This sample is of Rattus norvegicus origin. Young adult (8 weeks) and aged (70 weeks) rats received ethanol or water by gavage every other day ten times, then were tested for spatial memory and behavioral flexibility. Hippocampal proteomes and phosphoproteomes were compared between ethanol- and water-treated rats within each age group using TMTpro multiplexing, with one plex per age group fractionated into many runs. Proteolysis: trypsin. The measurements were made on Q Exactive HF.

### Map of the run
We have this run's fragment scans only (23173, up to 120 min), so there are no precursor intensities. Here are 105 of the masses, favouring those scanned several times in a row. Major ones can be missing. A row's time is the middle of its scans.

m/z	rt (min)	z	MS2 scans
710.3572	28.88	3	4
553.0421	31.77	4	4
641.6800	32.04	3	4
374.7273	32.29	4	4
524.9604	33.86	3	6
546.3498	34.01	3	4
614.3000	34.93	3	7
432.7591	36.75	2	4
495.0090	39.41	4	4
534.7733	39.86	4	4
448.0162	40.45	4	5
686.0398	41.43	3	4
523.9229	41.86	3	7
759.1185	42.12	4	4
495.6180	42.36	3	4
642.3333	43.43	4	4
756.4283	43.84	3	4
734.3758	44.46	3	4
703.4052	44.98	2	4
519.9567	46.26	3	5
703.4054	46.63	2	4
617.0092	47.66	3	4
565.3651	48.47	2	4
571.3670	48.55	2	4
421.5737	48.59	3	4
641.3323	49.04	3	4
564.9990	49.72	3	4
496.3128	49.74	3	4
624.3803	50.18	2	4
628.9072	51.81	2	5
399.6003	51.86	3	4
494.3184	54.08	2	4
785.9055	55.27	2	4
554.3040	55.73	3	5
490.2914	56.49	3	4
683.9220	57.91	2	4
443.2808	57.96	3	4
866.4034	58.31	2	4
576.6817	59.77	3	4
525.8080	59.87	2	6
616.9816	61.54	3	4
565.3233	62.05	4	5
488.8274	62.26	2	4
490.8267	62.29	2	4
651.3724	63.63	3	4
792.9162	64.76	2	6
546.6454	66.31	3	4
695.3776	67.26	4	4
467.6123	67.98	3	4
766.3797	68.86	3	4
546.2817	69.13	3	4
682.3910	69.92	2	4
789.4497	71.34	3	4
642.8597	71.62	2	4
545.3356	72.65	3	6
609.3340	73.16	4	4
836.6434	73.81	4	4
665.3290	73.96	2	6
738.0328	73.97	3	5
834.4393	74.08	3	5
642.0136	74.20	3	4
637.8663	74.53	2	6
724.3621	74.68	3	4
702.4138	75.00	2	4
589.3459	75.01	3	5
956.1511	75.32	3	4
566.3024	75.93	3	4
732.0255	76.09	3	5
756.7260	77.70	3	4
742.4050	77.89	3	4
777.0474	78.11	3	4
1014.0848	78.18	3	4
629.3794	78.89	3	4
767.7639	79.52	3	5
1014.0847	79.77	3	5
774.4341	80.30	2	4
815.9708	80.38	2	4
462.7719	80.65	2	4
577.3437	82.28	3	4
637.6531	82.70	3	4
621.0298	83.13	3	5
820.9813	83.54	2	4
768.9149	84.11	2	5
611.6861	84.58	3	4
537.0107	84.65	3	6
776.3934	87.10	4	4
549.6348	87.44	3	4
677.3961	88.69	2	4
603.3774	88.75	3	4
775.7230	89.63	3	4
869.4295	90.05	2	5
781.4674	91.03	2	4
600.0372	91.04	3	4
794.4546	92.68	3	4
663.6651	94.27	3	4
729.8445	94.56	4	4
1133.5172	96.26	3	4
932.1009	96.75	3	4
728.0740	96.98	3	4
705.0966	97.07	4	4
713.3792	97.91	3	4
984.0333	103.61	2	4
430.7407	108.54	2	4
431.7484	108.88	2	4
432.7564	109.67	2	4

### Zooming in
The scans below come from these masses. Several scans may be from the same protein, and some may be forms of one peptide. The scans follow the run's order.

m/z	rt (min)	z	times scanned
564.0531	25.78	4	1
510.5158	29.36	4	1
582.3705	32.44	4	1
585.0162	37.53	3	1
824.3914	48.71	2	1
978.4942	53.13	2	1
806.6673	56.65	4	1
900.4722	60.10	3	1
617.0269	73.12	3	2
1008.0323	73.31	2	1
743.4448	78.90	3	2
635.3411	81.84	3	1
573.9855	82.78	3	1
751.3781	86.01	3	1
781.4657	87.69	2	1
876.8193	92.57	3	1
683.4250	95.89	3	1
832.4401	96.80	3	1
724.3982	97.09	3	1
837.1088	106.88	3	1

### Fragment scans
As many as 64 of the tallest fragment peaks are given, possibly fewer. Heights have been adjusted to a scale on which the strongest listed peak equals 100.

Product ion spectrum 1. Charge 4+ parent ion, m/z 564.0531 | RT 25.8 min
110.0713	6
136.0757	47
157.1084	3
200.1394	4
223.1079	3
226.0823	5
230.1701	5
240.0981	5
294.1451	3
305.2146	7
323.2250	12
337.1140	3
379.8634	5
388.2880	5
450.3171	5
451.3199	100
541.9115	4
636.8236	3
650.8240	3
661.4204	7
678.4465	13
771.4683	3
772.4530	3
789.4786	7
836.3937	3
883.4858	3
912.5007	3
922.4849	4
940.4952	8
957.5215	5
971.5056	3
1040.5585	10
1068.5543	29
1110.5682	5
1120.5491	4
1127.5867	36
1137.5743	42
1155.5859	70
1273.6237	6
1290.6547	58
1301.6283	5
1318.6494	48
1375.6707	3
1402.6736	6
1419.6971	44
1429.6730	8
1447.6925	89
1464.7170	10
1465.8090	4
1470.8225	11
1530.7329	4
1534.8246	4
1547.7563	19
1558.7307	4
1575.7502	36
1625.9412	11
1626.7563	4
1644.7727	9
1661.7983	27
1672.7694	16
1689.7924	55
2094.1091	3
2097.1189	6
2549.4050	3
Candidates:
- RTPGRPTSSQSYEQNIK(tmtpro) (firm)
Protein: Eukaryotic translation initiation factor 4E type 2 (Eif4e2, A0A0U1RRU1)
What each peak is:
110.0713	6	none
136.0757	47	Y immonium
157.1084	3	none
200.1394	4	none
223.1079	3	none
226.0823	5	none
230.1701	5	none
240.0981	5	none
294.1451	3	none
305.2146	7	intact tag
323.2250	12	none
337.1140	3	none
379.8634	5	none
388.2880	5	none
450.3171	5	none
451.3199	100	y1
541.9115	4	none
636.8236	3	none
650.8240	3	b12-H2O(2+)
661.4204	7	y3-NH3
678.4465	13	y3
771.4683	3	none
772.4530	3	none
789.4786	7	y4-NH3
836.3937	3	b15-H2O(2+)
883.4858	3	none
912.5007	3	a9
922.4849	4	b9-H2O
940.4952	8	b9
957.5215	5	none
971.5056	3	none
1040.5585	10	a10
1068.5543	29	b10
1110.5682	5	none
1120.5491	4	none
1127.5867	36	a11
1137.5743	42	b11-H2O
1155.5859	70	b11
1273.6237	6	none
1290.6547	58	a12
1301.6283	5	b12-NH3
1318.6494	48	b12
1375.6707	3	none
1402.6736	6	none
1419.6971	44	a13
1429.6730	8	b13-H2O
1447.6925	89	b13
1464.7170	10	none
1465.8090	4	none
1470.8225	11	none
1530.7329	4	none
1534.8246	4	none
1547.7563	19	a14
1558.7307	4	b14-NH3
1575.7502	36	b14
1625.9412	11	none
1626.7563	4	none
1644.7727	9	none
1661.7983	27	a15
1672.7694	16	b15-NH3
1689.7924	55	b15
2094.1091	3	none
2097.1189	6	none
2549.4050	3	none

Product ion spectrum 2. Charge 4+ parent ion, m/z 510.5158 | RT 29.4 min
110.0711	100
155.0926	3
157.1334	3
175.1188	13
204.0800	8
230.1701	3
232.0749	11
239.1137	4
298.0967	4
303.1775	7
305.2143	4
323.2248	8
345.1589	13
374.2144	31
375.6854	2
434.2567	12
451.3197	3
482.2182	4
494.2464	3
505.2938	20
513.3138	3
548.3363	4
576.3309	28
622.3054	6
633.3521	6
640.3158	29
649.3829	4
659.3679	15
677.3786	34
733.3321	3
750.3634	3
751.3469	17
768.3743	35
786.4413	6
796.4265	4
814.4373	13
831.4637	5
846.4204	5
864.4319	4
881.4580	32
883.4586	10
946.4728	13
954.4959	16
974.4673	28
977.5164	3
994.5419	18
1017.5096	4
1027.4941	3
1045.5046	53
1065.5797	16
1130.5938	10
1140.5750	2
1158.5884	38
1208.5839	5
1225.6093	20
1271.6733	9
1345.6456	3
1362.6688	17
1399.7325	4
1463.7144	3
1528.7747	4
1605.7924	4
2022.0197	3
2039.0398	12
Candidates:
- (tmtpro)-EAATHC(cam)ALLQEHAQR (firm)
Protein: SZT2 subunit of KICSTOR complex (Szt2, D3ZUQ8)
What each peak is:
110.0711	100	H immonium
155.0926	3	none
157.1334	3	none
175.1188	13	y1
204.0800	8	internal C(cam)A-CO
230.1701	3	none
232.0749	11	internal C(cam)A
239.1137	4	internal TH
298.0967	4	internal HC(cam)
303.1775	7	y2
305.2143	4	intact tag
323.2248	8	none
345.1589	13	internal C(cam)AL
374.2144	31	y3
375.6854	2	y6-H2O(2+)
434.2567	12	b1
451.3197	3	none
482.2182	4	internal HC(cam)AL
494.2464	3	y4-NH3
505.2938	20	b2
513.3138	3	none
548.3363	4	a3
576.3309	28	b3
622.3054	6	none
633.3521	6	none
640.3158	29	y5
649.3829	4	a4
659.3679	15	b4-H2O
677.3786	34	b4
733.3321	3	none
750.3634	3	y6-H2O
751.3469	17	y6-NH3
768.3743	35	y6
786.4413	6	a5
796.4265	4	b5-H2O
814.4373	13	b5
831.4637	5	none
846.4204	5	none
864.4319	4	y7-NH3
881.4580	32	y7
883.4586	10	none
946.4728	13	a6
954.4959	16	none
974.4673	28	b6
977.5164	3	y8-NH3
994.5419	18	y8
1017.5096	4	a7
1027.4941	3	b7-H2O
1045.5046	53	b7
1065.5797	16	y9
1130.5938	10	a8
1140.5750	2	b8-H2O
1158.5884	38	b8
1208.5839	5	y10-NH3
1225.6093	20	y10
1271.6733	9	b9
1345.6456	3	y11-NH3
1362.6688	17	y11
1399.7325	4	b10
1463.7144	3	y12
1528.7747	4	b11
1605.7924	4	y14
2022.0197	3	none
2039.0398	12	p

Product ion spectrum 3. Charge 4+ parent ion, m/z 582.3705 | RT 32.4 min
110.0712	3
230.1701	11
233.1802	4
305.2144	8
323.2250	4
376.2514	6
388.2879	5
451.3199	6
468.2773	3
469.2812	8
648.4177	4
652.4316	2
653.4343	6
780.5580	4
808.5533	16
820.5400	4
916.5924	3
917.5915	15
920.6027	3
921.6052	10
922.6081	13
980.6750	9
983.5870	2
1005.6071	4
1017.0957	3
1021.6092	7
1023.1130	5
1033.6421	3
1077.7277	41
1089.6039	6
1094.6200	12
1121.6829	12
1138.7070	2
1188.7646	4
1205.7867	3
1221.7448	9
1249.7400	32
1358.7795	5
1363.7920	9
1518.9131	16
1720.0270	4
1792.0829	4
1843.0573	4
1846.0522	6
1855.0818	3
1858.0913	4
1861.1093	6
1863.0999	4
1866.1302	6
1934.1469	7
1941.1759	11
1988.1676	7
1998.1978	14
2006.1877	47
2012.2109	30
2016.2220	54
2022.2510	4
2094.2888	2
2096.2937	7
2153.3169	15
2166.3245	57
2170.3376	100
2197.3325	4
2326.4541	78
Candidates:
- (tmtpro)-AK(tmtpro)PSEQPPK(tmtpro)K(tmtpro) (firm)
Protein: WASH complex subunit 2 (Washc2, Q80X08)
What each peak is:
110.0712	3	none
230.1701	11	none
233.1802	4	none
305.2144	8	intact tag
323.2250	4	none
376.2514	6	b1
388.2879	5	none
451.3199	6	y1
468.2773	3	none
469.2812	8	none
648.4177	4	none
652.4316	2	none
653.4343	6	none
780.5580	4	a2
808.5533	16	b2
820.5400	4	none
916.5924	3	none
917.5915	15	none
920.6027	3	none
921.6052	10	none
922.6081	13	none
980.6750	9	y3
983.5870	2	none
1005.6071	4	none
1017.0957	3	none
1021.6092	7	none
1023.1130	5	none
1033.6421	3	none
1077.7277	41	y4
1089.6039	6	none
1094.6200	12	none
1121.6829	12	b5
1138.7070	2	none
1188.7646	4	y5-NH3
1205.7867	3	y5
1221.7448	9	a6
1249.7400	32	b6
1358.7795	5	none
1363.7920	9	none
1518.9131	16	y8
1720.0270	4	none
1792.0829	4	none
1843.0573	4	none
1846.0522	6	none
1855.0818	3	none
1858.0913	4	none
1861.1093	6	none
1863.0999	4	none
1866.1302	6	none
1934.1469	7	none
1941.1759	11	none
1988.1676	7	none
1998.1978	14	none
2006.1877	47	none
2012.2109	30	none
2016.2220	54	none
2022.2510	4	none
2094.2888	2	none
2096.2937	7	none
2153.3169	15	none
2166.3245	57	none
2170.3376	100	none
2197.3325	4	none
2326.4541	78	p

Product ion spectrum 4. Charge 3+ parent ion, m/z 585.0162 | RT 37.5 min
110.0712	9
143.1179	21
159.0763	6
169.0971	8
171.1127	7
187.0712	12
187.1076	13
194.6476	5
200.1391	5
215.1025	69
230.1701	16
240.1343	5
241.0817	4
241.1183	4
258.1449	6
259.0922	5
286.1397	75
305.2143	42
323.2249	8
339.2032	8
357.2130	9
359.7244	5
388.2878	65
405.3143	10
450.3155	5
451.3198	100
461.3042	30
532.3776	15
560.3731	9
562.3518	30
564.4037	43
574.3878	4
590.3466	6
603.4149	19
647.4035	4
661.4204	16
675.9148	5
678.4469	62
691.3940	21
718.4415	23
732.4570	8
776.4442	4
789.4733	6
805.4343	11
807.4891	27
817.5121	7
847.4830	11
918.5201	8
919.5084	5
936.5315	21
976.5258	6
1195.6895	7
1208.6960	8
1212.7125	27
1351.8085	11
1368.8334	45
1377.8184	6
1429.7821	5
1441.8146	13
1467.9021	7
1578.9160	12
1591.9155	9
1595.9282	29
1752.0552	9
Candidates:
- (tmtpro)-LTAQVEELNK(tmtpro) (fair)
- (tmtpro)-LTAQVEENLK(tmtpro) (speculative)
These differ by one swap of neighbours.
Protein: Nuclear mitotic apparatus protein 1 (Numa1, A0A8I6AMK5), if the peptide is right
What each peak is for the first candidate:
110.0712	9	none
143.1179	21	none
159.0763	6	none
169.0971	8	none
171.1127	7	none
187.0712	12	none
187.1076	13	none
194.6476	5	none
200.1391	5	none
215.1025	69	none
230.1701	16	none
240.1343	5	none
241.0817	4	none
241.1183	4	none
258.1449	6	none
259.0922	5	none
286.1397	75	none
305.2143	42	intact tag
323.2249	8	none
339.2032	8	none
357.2130	9	none
359.7244	5	none
388.2878	65	none
405.3143	10	none
450.3155	5	none
451.3198	100	y1
461.3042	30	none
532.3776	15	none
560.3731	9	none
562.3518	30	none
564.4037	43	none
574.3878	4	none
590.3466	6	none
603.4149	19	none
647.4035	4	none
661.4204	16	y3-NH3
675.9148	5	none
678.4469	62	y3
691.3940	21	none
718.4415	23	b4
732.4570	8	none
776.4442	4	none
789.4733	6	y4-H2O
805.4343	11	none
807.4891	27	y4
817.5121	7	b5
847.4830	11	none
918.5201	8	y5-H2O
919.5084	5	y5-NH3
936.5315	21	y5
976.5258	6	none
1195.6895	7	none
1208.6960	8	none
1212.7125	27	none
1351.8085	11	none
1368.8334	45	none
1377.8184	6	none
1429.7821	5	none
1441.8146	13	none
1467.9021	7	none
1578.9160	12	none
1591.9155	9	none
1595.9282	29	none
1752.0552	9	none

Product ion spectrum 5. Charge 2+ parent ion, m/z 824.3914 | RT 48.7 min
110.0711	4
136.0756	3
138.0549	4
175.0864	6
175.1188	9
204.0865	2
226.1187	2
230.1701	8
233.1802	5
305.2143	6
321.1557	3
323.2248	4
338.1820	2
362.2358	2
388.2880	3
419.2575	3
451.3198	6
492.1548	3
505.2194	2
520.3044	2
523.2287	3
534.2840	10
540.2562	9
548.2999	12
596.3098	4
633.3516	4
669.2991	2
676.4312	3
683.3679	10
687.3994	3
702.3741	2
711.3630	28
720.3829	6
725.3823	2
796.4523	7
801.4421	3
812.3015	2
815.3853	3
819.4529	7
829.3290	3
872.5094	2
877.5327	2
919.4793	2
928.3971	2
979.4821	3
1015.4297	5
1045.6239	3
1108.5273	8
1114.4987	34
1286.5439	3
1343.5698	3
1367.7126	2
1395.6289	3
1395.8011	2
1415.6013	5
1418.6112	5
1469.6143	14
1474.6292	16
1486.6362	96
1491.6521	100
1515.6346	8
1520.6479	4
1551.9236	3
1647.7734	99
Candidates:
- (tmtpro)-GGDVSVC(cam)EW(ox)YR (good)
Protein: Cytochrome c oxidase subunit 6B1 (Cox6b1, A6JA04)
What each peak is:
110.0711	4	none
136.0756	3	Y immonium
138.0549	4	none
175.0864	6	none
175.1188	9	y1
204.0865	2	none
226.1187	2	none
230.1701	8	none
233.1802	5	none
305.2143	6	intact tag
321.1557	3	y2-NH3
323.2248	4	none
338.1820	2	y2
362.2358	2	b1
388.2880	3	none
419.2575	3	b2
451.3198	6	none
492.1548	3	internal C(cam)EW(ox)
505.2194	2	none
520.3044	2	none
523.2287	3	y3-NH3
534.2840	10	b3
540.2562	9	y3
548.2999	12	none
596.3098	4	none
633.3516	4	b4
669.2991	2	y4
676.4312	3	none
683.3679	10	none
687.3994	3	none
702.3741	2	b5-H2O
711.3630	28	none
720.3829	6	b5
725.3823	2	none
796.4523	7	none
801.4421	3	b6-H2O
812.3015	2	y5-NH3
815.3853	3	p-H2O(2+)
819.4529	7	b6
829.3290	3	y5
872.5094	2	none
877.5327	2	none
919.4793	2	none
928.3971	2	y6
979.4821	3	b7
1015.4297	5	y7
1045.6239	3	none
1108.5273	8	b8
1114.4987	34	y8
1286.5439	3	y10
1343.5698	3	none
1367.7126	2	none
1395.6289	3	none
1395.8011	2	none
1415.6013	5	none
1418.6112	5	none
1469.6143	14	none
1474.6292	16	none
1486.6362	96	none
1491.6521	100	none
1515.6346	8	none
1520.6479	4	none
1551.9236	3	none
1647.7734	99	p

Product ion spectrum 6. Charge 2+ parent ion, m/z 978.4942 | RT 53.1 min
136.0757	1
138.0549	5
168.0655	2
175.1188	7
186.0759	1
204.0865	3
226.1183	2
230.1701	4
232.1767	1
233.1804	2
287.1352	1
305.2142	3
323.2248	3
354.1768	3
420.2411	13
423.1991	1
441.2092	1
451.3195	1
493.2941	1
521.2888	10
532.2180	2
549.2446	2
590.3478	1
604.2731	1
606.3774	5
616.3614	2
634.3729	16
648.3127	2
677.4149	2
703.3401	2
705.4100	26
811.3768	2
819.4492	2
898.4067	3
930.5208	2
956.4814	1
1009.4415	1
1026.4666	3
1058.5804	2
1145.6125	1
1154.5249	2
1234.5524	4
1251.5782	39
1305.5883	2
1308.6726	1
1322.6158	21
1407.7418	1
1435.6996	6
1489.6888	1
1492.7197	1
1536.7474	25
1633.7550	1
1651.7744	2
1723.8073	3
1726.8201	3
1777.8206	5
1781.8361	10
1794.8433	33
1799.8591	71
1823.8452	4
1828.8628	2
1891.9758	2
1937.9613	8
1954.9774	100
Candidates:
- (tmtpro)-DTIAPQQSYVNMER (firm)
Protein: Protein associated with LIN7 2, MAGUK p55 family member (Pals2, A0A0G2K4N7)
What each peak is:
136.0757	1	Y immonium
138.0549	5	none
168.0655	2	none
175.1188	7	y1
186.0759	1	none
204.0865	3	none
226.1183	2	internal PQ
230.1701	4	none
232.1767	1	none
233.1804	2	none
287.1352	1	y2-NH3
305.2142	3	intact tag
323.2248	3	none
354.1768	3	internal PQQ
420.2411	13	b1
423.1991	1	none
441.2092	1	internal PQQS
451.3195	1	none
493.2941	1	a2
521.2888	10	b2
532.2180	2	y4-NH3
549.2446	2	y4
590.3478	1	none
604.2731	1	internal PQQSY
606.3774	5	a3
616.3614	2	b3-H2O
634.3729	16	b3
648.3127	2	y5
677.4149	2	a4
703.3401	2	internal PQQSYV
705.4100	26	b4
811.3768	2	y6
819.4492	2	none
898.4067	3	y7
930.5208	2	b6
956.4814	1	none
1009.4415	1	y8-NH3
1026.4666	3	y8
1058.5804	2	b7
1145.6125	1	b8
1154.5249	2	y9
1234.5524	4	y10-NH3
1251.5782	39	y10
1305.5883	2	y11-NH3
1308.6726	1	b9
1322.6158	21	y11
1407.7418	1	b10
1435.6996	6	y12
1489.6888	1	none
1492.7197	1	none
1536.7474	25	y13
1633.7550	1	none
1651.7744	2	none
1723.8073	3	none
1726.8201	3	none
1777.8206	5	none
1781.8361	10	none
1794.8433	33	none
1799.8591	71	none
1823.8452	4	none
1828.8628	2	none
1891.9758	2	none
1937.9613	8	none
1954.9774	100	none

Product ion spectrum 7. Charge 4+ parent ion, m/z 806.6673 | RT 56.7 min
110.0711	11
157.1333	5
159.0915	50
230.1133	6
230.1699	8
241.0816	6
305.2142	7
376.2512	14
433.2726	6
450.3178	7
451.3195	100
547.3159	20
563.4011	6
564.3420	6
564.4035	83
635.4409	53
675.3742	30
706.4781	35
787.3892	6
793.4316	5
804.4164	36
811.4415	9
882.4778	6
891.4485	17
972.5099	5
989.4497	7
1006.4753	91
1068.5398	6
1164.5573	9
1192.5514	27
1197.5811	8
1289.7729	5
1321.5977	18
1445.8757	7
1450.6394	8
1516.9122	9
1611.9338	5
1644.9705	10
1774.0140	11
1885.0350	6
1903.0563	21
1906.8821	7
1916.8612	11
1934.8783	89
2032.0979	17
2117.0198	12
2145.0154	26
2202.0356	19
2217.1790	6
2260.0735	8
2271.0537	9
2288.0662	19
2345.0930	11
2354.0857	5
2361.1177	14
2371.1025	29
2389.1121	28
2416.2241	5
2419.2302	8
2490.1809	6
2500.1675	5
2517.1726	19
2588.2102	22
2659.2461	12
Candidates:
- (tmtpro)-AGNQESDWEEEQARPLGSTQAALK(tmtpro) (firm)
Protein: Nuclear mitotic apparatus protein 1 (Numa1, A0A8I6AMK5)
What each peak is:
110.0711	11	none
157.1333	5	none
159.0915	50	W immonium
230.1133	6	internal TQ
230.1699	8	none
241.0816	6	none
305.2142	7	intact tag
376.2512	14	b1
433.2726	6	b2
450.3178	7	none
451.3195	100	y1
547.3159	20	b3
563.4011	6	none
564.3420	6	none
564.4035	83	y2
635.4409	53	y3
675.3742	30	b4
706.4781	35	y4
787.3892	6	b5-NH3
793.4316	5	none
804.4164	36	b5
811.4415	9	none
882.4778	6	none
891.4485	17	b6
972.5099	5	none
989.4497	7	b7-NH3
1006.4753	91	b7
1068.5398	6	none
1164.5573	9	a8
1192.5514	27	b8
1197.5811	8	none
1289.7729	5	y10
1321.5977	18	b9
1445.8757	7	y11
1450.6394	8	b10
1516.9122	9	y12
1611.9338	5	none
1644.9705	10	y13
1774.0140	11	y14
1885.0350	6	y15-H2O
1903.0563	21	y15
1906.8821	7	a14
1916.8612	11	b14-H2O
1934.8783	89	b14
2032.0979	17	y16
2117.0198	12	a16
2145.0154	26	b16
2202.0356	19	b17
2217.1790	6	none
2260.0735	8	none
2271.0537	9	b18-H2O
2288.0662	19	none
2345.0930	11	none
2354.0857	5	none
2361.1177	14	none
2371.1025	29	none
2389.1121	28	none
2416.2241	5	none
2419.2302	8	none
2490.1809	6	none
2500.1675	5	b20-H2O
2517.1726	19	none
2588.2102	22	none
2659.2461	12	none

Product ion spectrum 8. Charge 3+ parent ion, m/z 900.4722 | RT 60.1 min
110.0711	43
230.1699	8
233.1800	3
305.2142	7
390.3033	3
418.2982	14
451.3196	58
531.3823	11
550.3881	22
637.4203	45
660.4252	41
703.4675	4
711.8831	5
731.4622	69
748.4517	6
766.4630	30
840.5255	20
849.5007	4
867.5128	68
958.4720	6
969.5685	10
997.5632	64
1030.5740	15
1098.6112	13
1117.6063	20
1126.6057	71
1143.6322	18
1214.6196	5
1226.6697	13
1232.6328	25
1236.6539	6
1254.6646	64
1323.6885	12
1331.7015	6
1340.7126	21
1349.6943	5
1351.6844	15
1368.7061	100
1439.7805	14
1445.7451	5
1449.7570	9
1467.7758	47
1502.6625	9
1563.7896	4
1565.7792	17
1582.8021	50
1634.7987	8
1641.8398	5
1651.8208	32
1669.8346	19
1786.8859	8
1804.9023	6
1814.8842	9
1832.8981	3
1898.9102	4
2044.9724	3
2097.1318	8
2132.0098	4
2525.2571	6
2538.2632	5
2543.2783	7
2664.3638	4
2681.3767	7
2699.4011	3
Candidates:
- (tmtpro)-LLEAHEEQNVDSYTESVK(tmtpro) (firm)
Protein: Alpha-soluble NSF attachment protein (Napa, P54921)
What each peak is:
110.0711	43	H immonium
230.1699	8	none
233.1800	3	none
305.2142	7	intact tag
390.3033	3	a1
418.2982	14	b1
451.3196	58	y1
531.3823	11	b2
550.3881	22	y2
637.4203	45	y3
660.4252	41	b3
703.4675	4	a4
711.8831	5	none
731.4622	69	b4
748.4517	6	y4-H2O
766.4630	30	y4
840.5255	20	none
849.5007	4	y5-H2O
867.5128	68	y5
958.4720	6	b14-H2O(2+)
969.5685	10	a6
997.5632	64	b6
1030.5740	15	y6
1098.6112	13	a7
1117.6063	20	y7
1126.6057	71	b7
1143.6322	18	none
1214.6196	5	y8-H2O
1226.6697	13	a8
1232.6328	25	y8
1236.6539	6	b8-H2O
1254.6646	64	b8
1323.6885	12	none
1331.7015	6	y9
1340.7126	21	a9
1349.6943	5	none
1351.6844	15	b9-NH3
1368.7061	100	b9
1439.7805	14	a10
1445.7451	5	y10
1449.7570	9	b10-H2O
1467.7758	47	b10
1502.6625	9	none
1563.7896	4	none
1565.7792	17	b11-NH3
1582.8021	50	b11
1634.7987	8	none
1641.8398	5	a12
1651.8208	32	b12-H2O
1669.8346	19	b12
1786.8859	8	none
1804.9023	6	a13
1814.8842	9	b13-H2O
1832.8981	3	b13
1898.9102	4	none
2044.9724	3	b15-H2O
2097.1318	8	none
2132.0098	4	b16-H2O
2525.2571	6	none
2538.2632	5	none
2543.2783	7	none
2664.3638	4	none
2681.3767	7	none
2699.4011	3	p

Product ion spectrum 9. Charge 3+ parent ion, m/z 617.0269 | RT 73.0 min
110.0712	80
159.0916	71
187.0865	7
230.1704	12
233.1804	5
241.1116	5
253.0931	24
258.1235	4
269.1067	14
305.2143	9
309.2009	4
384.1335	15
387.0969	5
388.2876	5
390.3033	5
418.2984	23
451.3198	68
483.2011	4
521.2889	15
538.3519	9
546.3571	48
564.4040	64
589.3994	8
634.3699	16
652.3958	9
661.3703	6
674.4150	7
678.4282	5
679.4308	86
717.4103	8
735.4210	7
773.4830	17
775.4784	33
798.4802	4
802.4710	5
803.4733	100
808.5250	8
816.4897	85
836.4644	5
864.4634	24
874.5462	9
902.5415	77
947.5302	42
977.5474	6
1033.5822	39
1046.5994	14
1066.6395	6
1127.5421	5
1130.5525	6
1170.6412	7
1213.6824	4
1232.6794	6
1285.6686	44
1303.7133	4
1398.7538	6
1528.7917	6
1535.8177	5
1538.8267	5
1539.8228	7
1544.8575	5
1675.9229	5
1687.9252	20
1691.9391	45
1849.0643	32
Candidates:
- (tmtpro)-LQAWVMHDIK(tmtpro) (firm)
Protein: ADP-ribosyl cyclase/cyclic ADP-ribose hydrolase 1 (Cd38, Q64244)
What each peak is:
110.0712	80	H immonium
159.0916	71	W immonium
187.0865	7	none
230.1704	12	none
233.1804	5	none
241.1116	5	internal MH-CO
253.0931	24	internal HD
258.1235	4	internal AW
269.1067	14	internal MH
305.2143	9	intact tag
309.2009	4	none
384.1335	15	internal MHD
387.0969	5	none
388.2876	5	none
390.3033	5	a1
418.2984	23	b1
451.3198	68	y1
483.2011	4	internal VMHD
521.2889	15	none
538.3519	9	none
546.3571	48	b2
564.4040	64	y2
589.3994	8	a3
634.3699	16	none
652.3958	9	none
661.3703	6	none
674.4150	7	none
678.4282	5	none
679.4308	86	y3
717.4103	8	none
735.4210	7	none
773.4830	17	none
775.4784	33	a4
798.4802	4	y4-H2O
802.4710	5	none
803.4733	100	b4
808.5250	8	none
816.4897	85	y4
836.4644	5	none
864.4634	24	none
874.5462	9	a5
902.5415	77	b5
947.5302	42	y5
977.5474	6	none
1033.5822	39	b6
1046.5994	14	y6
1066.6395	6	none
1127.5421	5	none
1130.5525	6	none
1170.6412	7	b7
1213.6824	4	none
1232.6794	6	y7
1285.6686	44	b8
1303.7133	4	y8
1398.7538	6	b9
1528.7917	6	none
1535.8177	5	none
1538.8267	5	none
1539.8228	7	none
1544.8575	5	none
1675.9229	5	none
1687.9252	20	none
1691.9391	45	none
1849.0643	32	p

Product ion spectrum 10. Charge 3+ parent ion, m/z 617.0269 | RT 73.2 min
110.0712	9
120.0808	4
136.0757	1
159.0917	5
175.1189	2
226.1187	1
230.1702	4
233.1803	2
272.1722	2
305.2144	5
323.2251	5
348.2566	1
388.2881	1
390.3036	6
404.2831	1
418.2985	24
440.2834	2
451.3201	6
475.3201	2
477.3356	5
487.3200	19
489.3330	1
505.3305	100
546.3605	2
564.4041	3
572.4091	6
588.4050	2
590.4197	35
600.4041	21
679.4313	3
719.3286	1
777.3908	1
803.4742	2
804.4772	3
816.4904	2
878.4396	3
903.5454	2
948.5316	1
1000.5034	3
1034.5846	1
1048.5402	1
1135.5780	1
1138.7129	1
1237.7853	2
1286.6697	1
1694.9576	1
The same precursor as scan 9 and at about the same time. The peaks in common include that scan's b1, b2, b4, y1, y2, y3 and y4.
Candidates:
- (tmtpro)-LQAWVMHDIK(tmtpro) (firm)
Protein: ADP-ribosyl cyclase/cyclic ADP-ribose hydrolase 1 (Cd38, Q64244)
What each peak is:
110.0712	9	H immonium
120.0808	4	none
136.0757	1	none
159.0917	5	W immonium
175.1189	2	none
226.1187	1	none
230.1702	4	none
233.1803	2	none
272.1722	2	none
305.2144	5	intact tag
323.2251	5	none
348.2566	1	none
388.2881	1	none
390.3036	6	a1
404.2831	1	none
418.2985	24	b1
440.2834	2	none
451.3201	6	y1
475.3201	2	none
477.3356	5	none
487.3200	19	none
489.3330	1	none
505.3305	100	none
546.3605	2	b2
564.4041	3	y2
572.4091	6	none
588.4050	2	none
590.4197	35	none
600.4041	21	none
679.4313	3	y3
719.3286	1	none
777.3908	1	none
803.4742	2	b4
804.4772	3	none
816.4904	2	y4
878.4396	3	none
903.5454	2	none
948.5316	1	none
1000.5034	3	none
1034.5846	1	none
1048.5402	1	none
1135.5780	1	none
1138.7129	1	none
1237.7853	2	none
1286.6697	1	none
1694.9576	1	none

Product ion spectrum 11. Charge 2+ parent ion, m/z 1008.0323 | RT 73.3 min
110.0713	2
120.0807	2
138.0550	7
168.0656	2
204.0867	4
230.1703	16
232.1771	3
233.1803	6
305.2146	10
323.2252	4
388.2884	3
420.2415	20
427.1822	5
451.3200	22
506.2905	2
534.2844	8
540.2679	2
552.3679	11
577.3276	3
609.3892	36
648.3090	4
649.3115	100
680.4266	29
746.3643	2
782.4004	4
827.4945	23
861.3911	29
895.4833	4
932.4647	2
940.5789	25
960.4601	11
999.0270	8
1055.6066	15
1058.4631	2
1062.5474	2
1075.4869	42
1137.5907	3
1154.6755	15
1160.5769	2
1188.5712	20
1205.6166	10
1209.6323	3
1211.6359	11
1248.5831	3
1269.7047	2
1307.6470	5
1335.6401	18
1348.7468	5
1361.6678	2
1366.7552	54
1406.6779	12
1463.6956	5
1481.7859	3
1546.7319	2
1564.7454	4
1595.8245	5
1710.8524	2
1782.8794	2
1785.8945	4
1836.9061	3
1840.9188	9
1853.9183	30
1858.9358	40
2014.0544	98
Candidates:
- (tmtpro)-DNDPDVDLFAGTK(tmtpro) (firm)
Protein: WASH complex subunit 2 (Washc2, Q80X08)
What each peak is:
110.0713	2	none
120.0807	2	F immonium
138.0550	7	none
168.0656	2	none
204.0867	4	none
230.1703	16	none
232.1771	3	none
233.1803	6	none
305.2146	10	intact tag
323.2252	4	none
388.2884	3	none
420.2415	20	b1
427.1822	5	internal DPDV
451.3200	22	y1
506.2905	2	a2
534.2844	8	b2
540.2679	2	internal PDVDL
552.3679	11	y2
577.3276	3	none
609.3892	36	y3
648.3090	4	none
649.3115	100	b3
680.4266	29	y4
746.3643	2	b4
782.4004	4	none
827.4945	23	y5
861.3911	29	b5
895.4833	4	none
932.4647	2	a6
940.5789	25	y6
960.4601	11	b6
999.0270	8	p-H2O(2+)
1055.6066	15	y7
1058.4631	2	b7-NH3
1062.5474	2	none
1075.4869	42	b7
1137.5907	3	none
1154.6755	15	y8
1160.5769	2	a8
1188.5712	20	b8
1205.6166	10	none
1209.6323	3	none
1211.6359	11	none
1248.5831	3	none
1269.7047	2	y9
1307.6470	5	a9
1335.6401	18	b9
1348.7468	5	y10-H2O
1361.6678	2	none
1366.7552	54	y10
1406.6779	12	b10
1463.6956	5	b11
1481.7859	3	y11
1546.7319	2	b12-H2O
1564.7454	4	b12
1595.8245	5	y12
1710.8524	2	none
1782.8794	2	none
1785.8945	4	none
1836.9061	3	none
1840.9188	9	none
1853.9183	30	none
1858.9358	40	none
2014.0544	98	none

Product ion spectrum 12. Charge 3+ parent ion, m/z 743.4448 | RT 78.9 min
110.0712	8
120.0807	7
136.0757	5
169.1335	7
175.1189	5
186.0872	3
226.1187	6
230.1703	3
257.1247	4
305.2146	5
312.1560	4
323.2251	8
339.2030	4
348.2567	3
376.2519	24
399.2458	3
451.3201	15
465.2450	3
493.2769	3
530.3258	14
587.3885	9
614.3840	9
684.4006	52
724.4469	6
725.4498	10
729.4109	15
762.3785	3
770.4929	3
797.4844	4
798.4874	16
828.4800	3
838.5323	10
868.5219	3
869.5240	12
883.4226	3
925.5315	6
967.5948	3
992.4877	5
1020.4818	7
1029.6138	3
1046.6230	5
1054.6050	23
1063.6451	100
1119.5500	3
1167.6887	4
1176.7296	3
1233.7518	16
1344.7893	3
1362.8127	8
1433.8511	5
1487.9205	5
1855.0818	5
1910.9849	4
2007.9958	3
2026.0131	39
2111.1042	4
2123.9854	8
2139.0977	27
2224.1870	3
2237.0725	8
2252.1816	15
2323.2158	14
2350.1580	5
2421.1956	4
Candidates:
- (tmtpro)-APGPGLAQGLPQLHSLVLR (good)
Protein: Leucine rich repeat containing 47 (Lrrc47, F1LT49)
What each peak is:
110.0712	8	H immonium
120.0807	7	none
136.0757	5	none
169.1335	7	none
175.1189	5	y1
186.0872	3	none
226.1187	6	none
230.1703	3	none
257.1247	4	internal AQG
305.2146	5	intact tag
312.1560	4	none
323.2251	8	none
339.2030	4	internal LPQ
348.2567	3	a1
376.2519	24	b1
399.2458	3	none
451.3201	15	none
465.2450	3	none
493.2769	3	internal PGPGLA
530.3258	14	b3
587.3885	9	y5
614.3840	9	none
684.4006	52	b5
724.4469	6	y6
725.4498	10	none
729.4109	15	none
762.3785	3	none
770.4929	3	none
797.4844	4	b6
798.4874	16	none
828.4800	3	none
838.5323	10	none
868.5219	3	b7
869.5240	12	none
883.4226	3	none
925.5315	6	none
967.5948	3	none
992.4877	5	none
1020.4818	7	none
1029.6138	3	none
1046.6230	5	none
1054.6050	23	none
1063.6451	100	none
1119.5500	3	none
1167.6887	4	none
1176.7296	3	none
1233.7518	16	none
1344.7893	3	none
1362.8127	8	none
1433.8511	5	none
1487.9205	5	none
1855.0818	5	none
1910.9849	4	none
2007.9958	3	none
2026.0131	39	none
2111.1042	4	none
2123.9854	8	none
2139.0977	27	none
2224.1870	3	none
2237.0725	8	none
2252.1816	15	none
2323.2158	14	none
2350.1580	5	none
2421.1956	4	none

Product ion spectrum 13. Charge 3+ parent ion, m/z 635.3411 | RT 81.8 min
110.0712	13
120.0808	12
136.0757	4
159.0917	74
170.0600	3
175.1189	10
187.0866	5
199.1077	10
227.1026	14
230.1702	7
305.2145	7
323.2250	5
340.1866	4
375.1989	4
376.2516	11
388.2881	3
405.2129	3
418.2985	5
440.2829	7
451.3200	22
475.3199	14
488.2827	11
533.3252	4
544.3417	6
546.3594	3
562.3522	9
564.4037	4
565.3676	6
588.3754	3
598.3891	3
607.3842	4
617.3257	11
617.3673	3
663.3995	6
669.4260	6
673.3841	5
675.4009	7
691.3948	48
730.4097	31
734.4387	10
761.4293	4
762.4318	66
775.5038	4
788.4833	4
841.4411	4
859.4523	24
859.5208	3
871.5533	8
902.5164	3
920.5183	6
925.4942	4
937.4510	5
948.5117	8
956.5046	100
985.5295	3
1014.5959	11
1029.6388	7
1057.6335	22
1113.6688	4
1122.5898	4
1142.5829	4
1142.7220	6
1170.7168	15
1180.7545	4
Candidates:
- (tmtpro)-AVSEAWPELELAER (firm)
Protein: Leucine rich repeat containing 47 (Lrrc47, F1LT49)
What each peak is:
110.0712	13	none
120.0808	12	none
136.0757	4	none
159.0917	74	W immonium
170.0600	3	none
175.1189	10	y1
187.0866	5	none
199.1077	10	internal PE-CO
227.1026	14	internal PE
230.1702	7	none
305.2145	7	intact tag
323.2250	5	none
340.1866	4	internal PEL
375.1989	4	y3
376.2516	11	b1
388.2881	3	none
405.2129	3	none
418.2985	5	none
440.2829	7	none
451.3200	22	none
475.3199	14	b2
488.2827	11	y4
533.3252	4	none
544.3417	6	b3-H2O
546.3594	3	none
562.3522	9	b3
564.4037	4	none
565.3676	6	none
588.3754	3	none
598.3891	3	none
607.3842	4	none
617.3257	11	y5
617.3673	3	none
663.3995	6	a4
669.4260	6	none
673.3841	5	b4-H2O
675.4009	7	none
691.3948	48	b4
730.4097	31	y6
734.4387	10	a5
761.4293	4	none
762.4318	66	b5
775.5038	4	none
788.4833	4	none
841.4411	4	y7-H2O
859.4523	24	y7
859.5208	3	none
871.5533	8	none
902.5164	3	none
920.5183	6	a6
925.4942	4	none
937.4510	5	none
948.5117	8	b6
956.5046	100	y8
985.5295	3	none
1014.5959	11	none
1029.6388	7	none
1057.6335	22	none
1113.6688	4	none
1122.5898	4	none
1142.5829	4	y9
1142.7220	6	none
1170.7168	15	none
1180.7545	4	none

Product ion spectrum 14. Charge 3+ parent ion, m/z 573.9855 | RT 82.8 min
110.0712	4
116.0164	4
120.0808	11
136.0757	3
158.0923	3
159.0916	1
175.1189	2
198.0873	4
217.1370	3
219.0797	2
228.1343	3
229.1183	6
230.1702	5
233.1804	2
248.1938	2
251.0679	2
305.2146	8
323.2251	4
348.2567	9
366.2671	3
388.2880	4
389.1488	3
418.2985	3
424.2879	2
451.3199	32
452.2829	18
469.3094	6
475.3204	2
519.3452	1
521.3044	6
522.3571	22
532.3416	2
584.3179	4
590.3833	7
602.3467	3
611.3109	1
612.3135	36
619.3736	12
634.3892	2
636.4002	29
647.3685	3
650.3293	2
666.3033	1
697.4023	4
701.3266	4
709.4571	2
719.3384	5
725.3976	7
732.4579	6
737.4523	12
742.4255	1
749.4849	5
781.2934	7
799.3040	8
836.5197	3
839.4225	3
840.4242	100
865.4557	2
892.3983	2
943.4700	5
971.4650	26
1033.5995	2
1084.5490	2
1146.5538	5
Candidates:
- (tmtpro)-FC(cam)IDMLNAK(tmtpro) (firm)
Protein: Alpha-soluble NSF attachment protein (Napa, P54921)
What each peak is:
110.0712	4	none
116.0164	4	none
120.0808	11	F immonium
136.0757	3	none
158.0923	3	none
159.0916	1	none
175.1189	2	none
198.0873	4	none
217.1370	3	none
219.0797	2	none
228.1343	3	internal LN
229.1183	6	internal ID
230.1702	5	none
233.1804	2	none
248.1938	2	none
251.0679	2	none
305.2146	8	intact tag
323.2251	4	none
348.2567	9	none
366.2671	3	none
388.2880	4	none
389.1488	3	internal C(cam)ID
418.2985	3	none
424.2879	2	a1
451.3199	32	y1
452.2829	18	b1
469.3094	6	none
475.3204	2	none
519.3452	1	none
521.3044	6	none
522.3571	22	y2
532.3416	2	none
584.3179	4	a2
590.3833	7	none
602.3467	3	none
611.3109	1	none
612.3135	36	b2
619.3736	12	y3-NH3
634.3892	2	none
636.4002	29	y3
647.3685	3	none
650.3293	2	none
666.3033	1	none
697.4023	4	a3
701.3266	4	none
709.4571	2	none
719.3384	5	none
725.3976	7	b3
732.4579	6	y4-NH3
737.4523	12	none
742.4255	1	none
749.4849	5	y4
781.2934	7	none
799.3040	8	none
836.5197	3	none
839.4225	3	none
840.4242	100	b4
865.4557	2	none
892.3983	2	none
943.4700	5	a5
971.4650	26	b5
1033.5995	2	none
1084.5490	2	b6
1146.5538	5	none

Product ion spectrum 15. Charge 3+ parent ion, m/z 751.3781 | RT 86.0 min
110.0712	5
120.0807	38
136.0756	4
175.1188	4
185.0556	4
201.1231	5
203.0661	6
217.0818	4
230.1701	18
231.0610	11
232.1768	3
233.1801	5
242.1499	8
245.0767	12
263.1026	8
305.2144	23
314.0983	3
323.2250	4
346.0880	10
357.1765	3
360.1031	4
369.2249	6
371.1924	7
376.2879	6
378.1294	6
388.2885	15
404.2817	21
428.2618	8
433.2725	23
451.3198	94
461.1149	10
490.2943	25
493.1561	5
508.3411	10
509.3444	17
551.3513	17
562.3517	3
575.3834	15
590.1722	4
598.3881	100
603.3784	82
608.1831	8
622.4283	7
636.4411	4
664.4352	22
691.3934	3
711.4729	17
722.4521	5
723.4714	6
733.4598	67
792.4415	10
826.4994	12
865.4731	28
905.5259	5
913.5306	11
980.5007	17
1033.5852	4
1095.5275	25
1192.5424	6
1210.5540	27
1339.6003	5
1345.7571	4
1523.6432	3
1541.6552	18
Candidates:
- (tmtpro)-QGLFDDDDESDLFK(tmtpro) (firm)
Protein: WASH complex subunit 2 (Washc2, Q80X08)
What each peak is:
110.0712	5	none
120.0807	38	F immonium
136.0756	4	none
175.1188	4	none
185.0556	4	internal SD-H2O
201.1231	5	none
203.0661	6	internal SD
217.0818	4	internal ES
230.1701	18	none
231.0610	11	internal DD
232.1768	3	none
233.1801	5	none
242.1499	8	none
245.0767	12	internal DE
263.1026	8	internal FD
305.2144	23	intact tag
314.0983	3	none
323.2250	4	none
346.0880	10	internal DDD
357.1765	3	none
360.1031	4	internal DDE
369.2249	6	none
371.1924	7	none
376.2879	6	none
378.1294	6	internal FDD
388.2885	15	none
404.2817	21	none
428.2618	8	none
433.2725	23	b1
451.3198	94	y1
461.1149	10	internal DDDD
490.2943	25	b2
493.1561	5	internal FDDD
508.3411	10	none
509.3444	17	none
551.3513	17	none
562.3517	3	none
575.3834	15	a3
590.1722	4	none
598.3881	100	y2
603.3784	82	b3
608.1831	8	none
622.4283	7	none
636.4411	4	none
664.4352	22	none
691.3934	3	none
711.4729	17	y3
722.4521	5	none
723.4714	6	none
733.4598	67	none
792.4415	10	none
826.4994	12	y4
865.4731	28	b5
905.5259	5	none
913.5306	11	y5
980.5007	17	b6
1033.5852	4	none
1095.5275	25	b7
1192.5424	6	b8-H2O
1210.5540	27	b8
1339.6003	5	b9
1345.7571	4	none
1523.6432	3	b11-H2O
1541.6552	18	b11

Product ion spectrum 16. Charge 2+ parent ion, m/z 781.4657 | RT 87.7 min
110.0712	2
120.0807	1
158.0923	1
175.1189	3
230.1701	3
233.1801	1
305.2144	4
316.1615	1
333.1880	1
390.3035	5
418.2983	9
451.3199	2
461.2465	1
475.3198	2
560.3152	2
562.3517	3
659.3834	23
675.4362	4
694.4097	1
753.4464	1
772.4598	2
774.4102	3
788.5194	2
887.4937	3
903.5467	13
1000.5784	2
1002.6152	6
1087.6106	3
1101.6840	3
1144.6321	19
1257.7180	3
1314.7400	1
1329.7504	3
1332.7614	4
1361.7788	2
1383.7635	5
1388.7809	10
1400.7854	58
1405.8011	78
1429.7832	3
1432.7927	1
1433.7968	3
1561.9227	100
Candidates:
- (tmtpro)-IGSILDVVQTGR (firm)
Protein: Protein associated with LIN7 2, MAGUK p55 family member (Pals2, A0A0G2K4N7)
What each peak is:
110.0712	2	none
120.0807	1	none
158.0923	1	y1-NH3
175.1189	3	y1
230.1701	3	none
233.1801	1	none
305.2144	4	intact tag
316.1615	1	y3-NH3
333.1880	1	y3
390.3035	5	a1
418.2983	9	b1
451.3199	2	none
461.2465	1	y4
475.3198	2	b2
560.3152	2	y5
562.3517	3	b3
659.3834	23	y6
675.4362	4	b4
694.4097	1	none
753.4464	1	none
772.4598	2	p-H2O(2+)
774.4102	3	y7
788.5194	2	b5
887.4937	3	y8
903.5467	13	b6
1000.5784	2	y9
1002.6152	6	b7
1087.6106	3	y10
1101.6840	3	b8
1144.6321	19	y11
1257.7180	3	none
1314.7400	1	none
1329.7504	3	none
1332.7614	4	none
1361.7788	2	none
1383.7635	5	none
1388.7809	10	none
1400.7854	58	none
1405.8011	78	none
1429.7832	3	none
1432.7927	1	none
1433.7968	3	none
1561.9227	100	p

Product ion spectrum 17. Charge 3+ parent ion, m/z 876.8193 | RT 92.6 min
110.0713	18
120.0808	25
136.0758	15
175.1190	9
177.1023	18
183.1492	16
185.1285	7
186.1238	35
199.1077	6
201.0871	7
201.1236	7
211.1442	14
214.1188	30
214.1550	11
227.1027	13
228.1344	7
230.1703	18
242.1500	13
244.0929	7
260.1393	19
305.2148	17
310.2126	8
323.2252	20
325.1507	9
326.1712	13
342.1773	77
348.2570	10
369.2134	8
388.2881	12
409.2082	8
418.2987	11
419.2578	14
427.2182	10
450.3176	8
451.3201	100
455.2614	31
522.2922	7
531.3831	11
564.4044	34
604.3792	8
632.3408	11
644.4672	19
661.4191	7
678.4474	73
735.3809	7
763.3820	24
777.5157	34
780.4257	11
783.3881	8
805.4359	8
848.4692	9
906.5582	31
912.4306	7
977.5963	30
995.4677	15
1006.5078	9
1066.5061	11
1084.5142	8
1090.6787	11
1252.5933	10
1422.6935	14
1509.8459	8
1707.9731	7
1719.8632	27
Candidates:
- NVQLPEVTINEETALAEVNLK(tmtpro) (firm)
Protein: Exosome complex component RRP43 (Exosc8, A6JVC8)
What each peak is:
110.0713	18	none
120.0808	25	none
136.0758	15	none
175.1190	9	none
177.1023	18	none
183.1492	16	internal LP-CO
185.1285	7	internal AL
186.1238	35	a2
199.1077	6	internal PE-CO
201.0871	7	internal AE
201.1236	7	internal VT
211.1442	14	internal LP
214.1188	30	b2
214.1550	11	internal QL-CO
227.1027	13	internal PE
228.1344	7	internal VQ
230.1703	18	none
242.1500	13	internal QL
244.0929	7	internal NE
260.1393	19	none
305.2148	17	intact tag
310.2126	8	none
323.2252	20	none
325.1507	9	b3-NH3
326.1712	13	internal PEV
342.1773	77	b3
348.2570	10	none
369.2134	8	none
388.2881	12	none
409.2082	8	none
418.2987	11	none
419.2578	14	none
427.2182	10	internal PEVT
450.3176	8	none
451.3201	100	y1
455.2614	31	b4
522.2922	7	none
531.3831	11	none
564.4044	34	y2
604.3792	8	none
632.3408	11	none
644.4672	19	none
661.4191	7	y3-NH3
678.4474	73	y3
735.3809	7	none
763.3820	24	none
777.5157	34	y4
780.4257	11	b7
783.3881	8	none
805.4359	8	none
848.4692	9	none
906.5582	31	y5
912.4306	7	none
977.5963	30	y6
995.4677	15	none
1006.5078	9	none
1066.5061	11	none
1084.5142	8	none
1090.6787	11	y7
1252.5933	10	none
1422.6935	14	none
1509.8459	8	none
1707.9731	7	none
1719.8632	27	none

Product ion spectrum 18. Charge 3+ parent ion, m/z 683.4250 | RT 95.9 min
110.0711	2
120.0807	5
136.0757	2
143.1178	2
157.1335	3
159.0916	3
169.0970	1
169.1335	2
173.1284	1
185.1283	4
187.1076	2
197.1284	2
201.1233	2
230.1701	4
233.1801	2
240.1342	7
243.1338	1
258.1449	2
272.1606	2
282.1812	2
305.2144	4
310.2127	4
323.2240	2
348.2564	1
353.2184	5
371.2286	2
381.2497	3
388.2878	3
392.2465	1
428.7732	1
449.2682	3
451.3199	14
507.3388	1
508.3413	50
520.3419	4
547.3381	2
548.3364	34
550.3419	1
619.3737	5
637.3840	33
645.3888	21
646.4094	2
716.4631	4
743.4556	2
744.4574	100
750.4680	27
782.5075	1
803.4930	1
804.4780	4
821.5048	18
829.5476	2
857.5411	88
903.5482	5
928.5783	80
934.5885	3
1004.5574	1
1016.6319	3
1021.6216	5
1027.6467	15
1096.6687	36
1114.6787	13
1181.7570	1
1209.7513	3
Candidates:
- (tmtpro)-SGVPVLAVSLALEGK(tmtpro) (firm)
Protein: Programmed cell death protein 4 (Pdcd4, Q9JID1)
What each peak is:
110.0711	2	none
120.0807	5	none
136.0757	2	none
143.1178	2	none
157.1335	3	internal LA-CO
159.0916	3	none
169.0970	1	internal VS-H2O
169.1335	2	internal VP-CO
173.1284	1	internal SL-CO
185.1283	4	internal LA
187.1076	2	internal VS
197.1284	2	internal VP
201.1233	2	internal SL
230.1701	4	none
233.1801	2	none
240.1342	7	internal AVS-H2O
243.1338	1	internal LE
258.1449	2	internal AVS
272.1606	2	internal SLA
282.1812	2	none
305.2144	4	intact tag
310.2127	4	internal PVL
323.2240	2	none
348.2564	1	none
353.2184	5	internal GVPV
371.2286	2	internal LAVS
381.2497	3	internal PVLA
388.2878	3	none
392.2465	1	b1
428.7732	1	none
449.2682	3	b2
451.3199	14	y1
507.3388	1	none
508.3413	50	y2
520.3419	4	a3
547.3381	2	none
548.3364	34	b3
550.3419	1	none
619.3737	5	y3-H2O
637.3840	33	y3
645.3888	21	b4
646.4094	2	none
716.4631	4	a5
743.4556	2	none
744.4574	100	b5
750.4680	27	y4
782.5075	1	none
803.4930	1	y5-H2O
804.4780	4	y5-NH3
821.5048	18	y5
829.5476	2	a6
857.5411	88	b6
903.5482	5	none
928.5783	80	b7
934.5885	3	y6
1004.5574	1	none
1016.6319	3	none
1021.6216	5	y7
1027.6467	15	b8
1096.6687	36	b9-H2O
1114.6787	13	b9
1181.7570	1	none
1209.7513	3	b10-H2O

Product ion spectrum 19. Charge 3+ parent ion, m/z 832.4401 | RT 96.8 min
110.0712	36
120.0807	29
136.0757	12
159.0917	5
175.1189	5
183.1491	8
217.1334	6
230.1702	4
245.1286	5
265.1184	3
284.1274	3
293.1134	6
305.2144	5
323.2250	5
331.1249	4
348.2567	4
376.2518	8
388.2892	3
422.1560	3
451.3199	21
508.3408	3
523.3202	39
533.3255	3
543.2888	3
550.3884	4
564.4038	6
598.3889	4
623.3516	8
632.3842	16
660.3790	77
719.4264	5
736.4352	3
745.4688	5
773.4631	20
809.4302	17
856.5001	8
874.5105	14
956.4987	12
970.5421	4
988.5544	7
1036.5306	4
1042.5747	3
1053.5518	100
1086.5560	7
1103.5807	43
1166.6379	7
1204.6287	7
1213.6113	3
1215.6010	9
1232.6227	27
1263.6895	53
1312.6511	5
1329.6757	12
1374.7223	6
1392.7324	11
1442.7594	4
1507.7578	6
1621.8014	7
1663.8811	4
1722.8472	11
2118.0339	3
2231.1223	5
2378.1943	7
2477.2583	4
Candidates:
- (tmtpro)-AFHITNDEPIPFWTFLSR (firm)
Protein: Sterol-4-alpha-carboxylate 3-dehydrogenase, decarboxylating (Nsdhl, Q5PPL3)
What each peak is:
110.0712	36	H immonium
120.0807	29	F immonium
136.0757	12	none
159.0917	5	W immonium
175.1189	5	y1
183.1491	8	none
217.1334	6	internal PF-CO
230.1702	4	none
245.1286	5	internal PF
265.1184	3	none
284.1274	3	none
293.1134	6	none
305.2144	5	intact tag
323.2250	5	none
331.1249	4	internal TND
348.2567	4	a1
376.2518	8	b1
388.2892	3	none
422.1560	3	none
451.3199	21	none
508.3408	3	none
523.3202	39	b2
533.3255	3	none
543.2888	3	b7-H2O(2+)
550.3884	4	none
564.4038	6	none
598.3889	4	none
623.3516	8	y5
632.3842	16	a3
660.3790	77	b3
719.4264	5	none
736.4352	3	none
745.4688	5	a4
773.4631	20	b4
809.4302	17	y6
856.5001	8	b5-H2O
874.5105	14	b5
956.4987	12	y7
970.5421	4	b6-H2O
988.5544	7	b6
1036.5306	4	y8-NH3
1042.5747	3	none
1053.5518	100	y8
1086.5560	7	b7-NH3
1103.5807	43	b7
1166.6379	7	y9
1204.6287	7	a8
1213.6113	3	none
1215.6010	9	b8-NH3
1232.6227	27	b8
1263.6895	53	y10
1312.6511	5	b9-NH3
1329.6757	12	b9
1374.7223	6	y11-H2O
1392.7324	11	y11
1442.7594	4	b10
1507.7578	6	y12
1621.8014	7	y13
1663.8811	4	none
1722.8472	11	y14
2118.0339	3	none
2231.1223	5	none
2378.1943	7	none
2477.2583	4	none

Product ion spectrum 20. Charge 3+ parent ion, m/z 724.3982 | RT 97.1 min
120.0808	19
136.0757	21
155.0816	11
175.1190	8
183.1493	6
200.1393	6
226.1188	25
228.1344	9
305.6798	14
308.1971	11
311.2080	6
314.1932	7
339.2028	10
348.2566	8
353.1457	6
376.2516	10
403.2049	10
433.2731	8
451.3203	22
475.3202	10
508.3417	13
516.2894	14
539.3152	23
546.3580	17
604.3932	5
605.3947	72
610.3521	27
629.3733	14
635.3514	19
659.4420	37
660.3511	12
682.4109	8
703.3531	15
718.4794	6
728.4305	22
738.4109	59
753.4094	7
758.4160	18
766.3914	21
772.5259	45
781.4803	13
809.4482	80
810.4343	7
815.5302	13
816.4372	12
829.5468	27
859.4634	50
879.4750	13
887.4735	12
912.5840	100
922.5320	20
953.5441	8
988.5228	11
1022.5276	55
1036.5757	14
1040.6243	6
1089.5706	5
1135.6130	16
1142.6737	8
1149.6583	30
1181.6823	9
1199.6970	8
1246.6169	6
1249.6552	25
Candidates:
- (tmtpro)-AYAQALNLYTELLNNR (firm)
Protein: Small ribosomal subunit protein mS39 (Ptcd3, A0A8I6ANU2)
What each peak is:
120.0808	19	none
136.0757	21	Y immonium
155.0816	11	none
175.1190	8	y1
183.1493	6	none
200.1393	6	internal LN-CO
226.1188	25	none
228.1344	9	internal LN
305.6798	14	none
308.1971	11	none
311.2080	6	none
314.1932	7	none
339.2028	10	none
348.2566	8	a1
353.1457	6	none
376.2516	10	b1
403.2049	10	y3
433.2731	8	none
451.3203	22	none
475.3202	10	none
508.3417	13	none
516.2894	14	y4
539.3152	23	b2
546.3580	17	none
604.3932	5	none
605.3947	72	none
610.3521	27	b3
629.3733	14	y5
635.3514	19	none
659.4420	37	none
660.3511	12	none
682.4109	8	none
703.3531	15	none
718.4794	6	none
728.4305	22	none
738.4109	59	b4
753.4094	7	none
758.4160	18	y6
766.3914	21	none
772.5259	45	none
781.4803	13	none
809.4482	80	b5
810.4343	7	none
815.5302	13	none
816.4372	12	none
829.5468	27	none
859.4634	50	y7
879.4750	13	none
887.4735	12	none
912.5840	100	none
922.5320	20	b6
953.5441	8	none
988.5228	11	none
1022.5276	55	y8
1036.5757	14	b7
1040.6243	6	none
1089.5706	5	none
1135.6130	16	y9
1142.6737	8	none
1149.6583	30	b8
1181.6823	9	none
1199.6970	8	none
1246.6169	6	none
1249.6552	25	y10

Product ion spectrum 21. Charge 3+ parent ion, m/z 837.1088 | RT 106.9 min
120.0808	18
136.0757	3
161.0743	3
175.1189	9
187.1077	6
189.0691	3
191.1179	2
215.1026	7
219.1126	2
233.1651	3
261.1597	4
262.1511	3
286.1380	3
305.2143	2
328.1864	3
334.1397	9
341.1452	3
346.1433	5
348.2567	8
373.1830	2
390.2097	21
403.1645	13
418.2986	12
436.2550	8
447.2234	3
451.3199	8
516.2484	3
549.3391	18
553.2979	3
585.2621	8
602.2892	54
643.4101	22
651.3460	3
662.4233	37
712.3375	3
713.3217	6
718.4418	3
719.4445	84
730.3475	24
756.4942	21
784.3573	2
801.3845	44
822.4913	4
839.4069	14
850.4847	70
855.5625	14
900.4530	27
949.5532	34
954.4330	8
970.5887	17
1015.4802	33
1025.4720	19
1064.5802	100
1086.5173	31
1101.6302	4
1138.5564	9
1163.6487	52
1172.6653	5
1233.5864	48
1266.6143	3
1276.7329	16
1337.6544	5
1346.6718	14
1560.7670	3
Candidates:
- (tmtpro)-MLIGMVDVIFADVAQPDQSR (firm)
Protein: RCG32973 (Fbll1, A6HDI9)
What each peak is:
120.0808	18	F immonium
136.0757	3	none
161.0743	3	internal GM-CO
175.1189	9	y1
187.1077	6	internal VD-CO
189.0691	3	internal GM
191.1179	2	internal FA-CO
215.1026	7	internal VD
219.1126	2	internal FA
233.1651	3	internal IF-CO
261.1597	4	internal IF
262.1511	3	y2
286.1380	3	internal ADV
305.2143	2	intact tag
328.1864	3	internal DVI
334.1397	9	internal FAD
341.1452	3	internal QPD
346.1433	5	internal MVD
348.2567	8	none
373.1830	2	y3-NH3
390.2097	21	y3
403.1645	13	internal GMVD
418.2986	12	none
436.2550	8	b1
447.2234	3	internal IFAD
451.3199	8	none
516.2484	3	none
549.3391	18	b2
553.2979	3	none
585.2621	8	y5-NH3
602.2892	54	y5
643.4101	22	none
651.3460	3	none
662.4233	37	b3
712.3375	3	y6-H2O
713.3217	6	y6-NH3
718.4418	3	none
719.4445	84	b4
730.3475	24	y6
756.4942	21	none
784.3573	2	y7-NH3
801.3845	44	y7
822.4913	4	a5
839.4069	14	none
850.4847	70	b5
855.5625	14	none
900.4530	27	y8
949.5532	34	b6
954.4330	8	none
970.5887	17	none
1015.4802	33	y9
1025.4720	19	none
1064.5802	100	b7
1086.5173	31	y10
1101.6302	4	none
1138.5564	9	none
1163.6487	52	b8
1172.6653	5	none
1233.5864	48	y11
1266.6143	3	none
1276.7329	16	b9
1337.6544	5	none
1346.6718	14	y12
1560.7670	3	y14

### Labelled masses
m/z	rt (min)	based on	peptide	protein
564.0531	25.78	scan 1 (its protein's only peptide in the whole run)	RTPGRPTSSQSYEQNIK(tmtpro)	Eif4e2 (rests on one peptide)
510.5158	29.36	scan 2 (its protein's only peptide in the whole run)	(tmtpro)-EAATHC(cam)ALLQEHAQR	Szt2 (rests on one peptide)
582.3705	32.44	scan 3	(tmtpro)-AK(tmtpro)PSEQPPK(tmtpro)K(tmtpro)	Washc2
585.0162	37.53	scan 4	(tmtpro)-LTAQVEELNK(tmtpro) (uncertain)	Numa1, if the peptide is right
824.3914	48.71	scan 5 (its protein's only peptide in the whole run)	(tmtpro)-GGDVSVC(cam)EW(ox)YR	Cox6b1 (rests on one peptide)
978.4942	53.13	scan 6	(tmtpro)-DTIAPQQSYVNMER	Pals2
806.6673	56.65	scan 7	(tmtpro)-AGNQESDWEEEQARPLGSTQAALK(tmtpro)	Numa1
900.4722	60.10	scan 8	(tmtpro)-LLEAHEEQNVDSYTESVK(tmtpro)	Napa
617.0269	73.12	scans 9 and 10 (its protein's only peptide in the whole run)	(tmtpro)-LQAWVMHDIK(tmtpro)	Cd38 (rests on one peptide)
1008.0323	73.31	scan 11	(tmtpro)-DNDPDVDLFAGTK(tmtpro)	Washc2
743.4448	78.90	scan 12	(tmtpro)-APGPGLAQGLPQLHSLVLR	Lrrc47
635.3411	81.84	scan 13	(tmtpro)-AVSEAWPELELAER	Lrrc47
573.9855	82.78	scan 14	(tmtpro)-FC(cam)IDMLNAK(tmtpro)	Napa
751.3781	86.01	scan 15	(tmtpro)-QGLFDDDDESDLFK(tmtpro)	Washc2
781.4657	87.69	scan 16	(tmtpro)-IGSILDVVQTGR	Pals2
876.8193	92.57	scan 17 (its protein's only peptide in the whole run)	NVQLPEVTINEETALAEVNLK(tmtpro)	Exosc8 (rests on one peptide)
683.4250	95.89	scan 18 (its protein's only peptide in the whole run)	(tmtpro)-SGVPVLAVSLALEGK(tmtpro)	Pdcd4 (rests on one peptide)
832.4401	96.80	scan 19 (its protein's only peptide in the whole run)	(tmtpro)-AFHITNDEPIPFWTFLSR	Nsdhl (rests on one peptide)
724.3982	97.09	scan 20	(tmtpro)-AYAQALNLYTELLNNR	Ptcd3
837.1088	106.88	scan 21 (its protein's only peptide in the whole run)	(tmtpro)-MLIGMVDVIFADVAQPDQSR	Fbll1 (rests on one peptide)

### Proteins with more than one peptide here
- Scans 3, 11 and 15: 3 peptides of WASH complex subunit 2 (Washc2, Q80X08). These scans cover residues 355-368, 595-604 and 847-859 of its 1328 residues.
- Scans 6 and 16: 2 peptides of Protein associated with LIN7 2, MAGUK p55 family member (Pals2, A0A0G2K4N7). These scans cover residues 211-224 and 433-444 of its 554 residues.
- Scans 8 and 14: 2 peptides of Alpha-soluble NSF attachment protein (Napa, P54921). These scans cover residues 214-222 and 247-264 of its 295 residues.
- Scans 12 and 13: 2 peptides of Leucine rich repeat containing 47 (Lrrc47, F1LT49). These scans cover residues 27-40 and 87-105 of its 601 residues.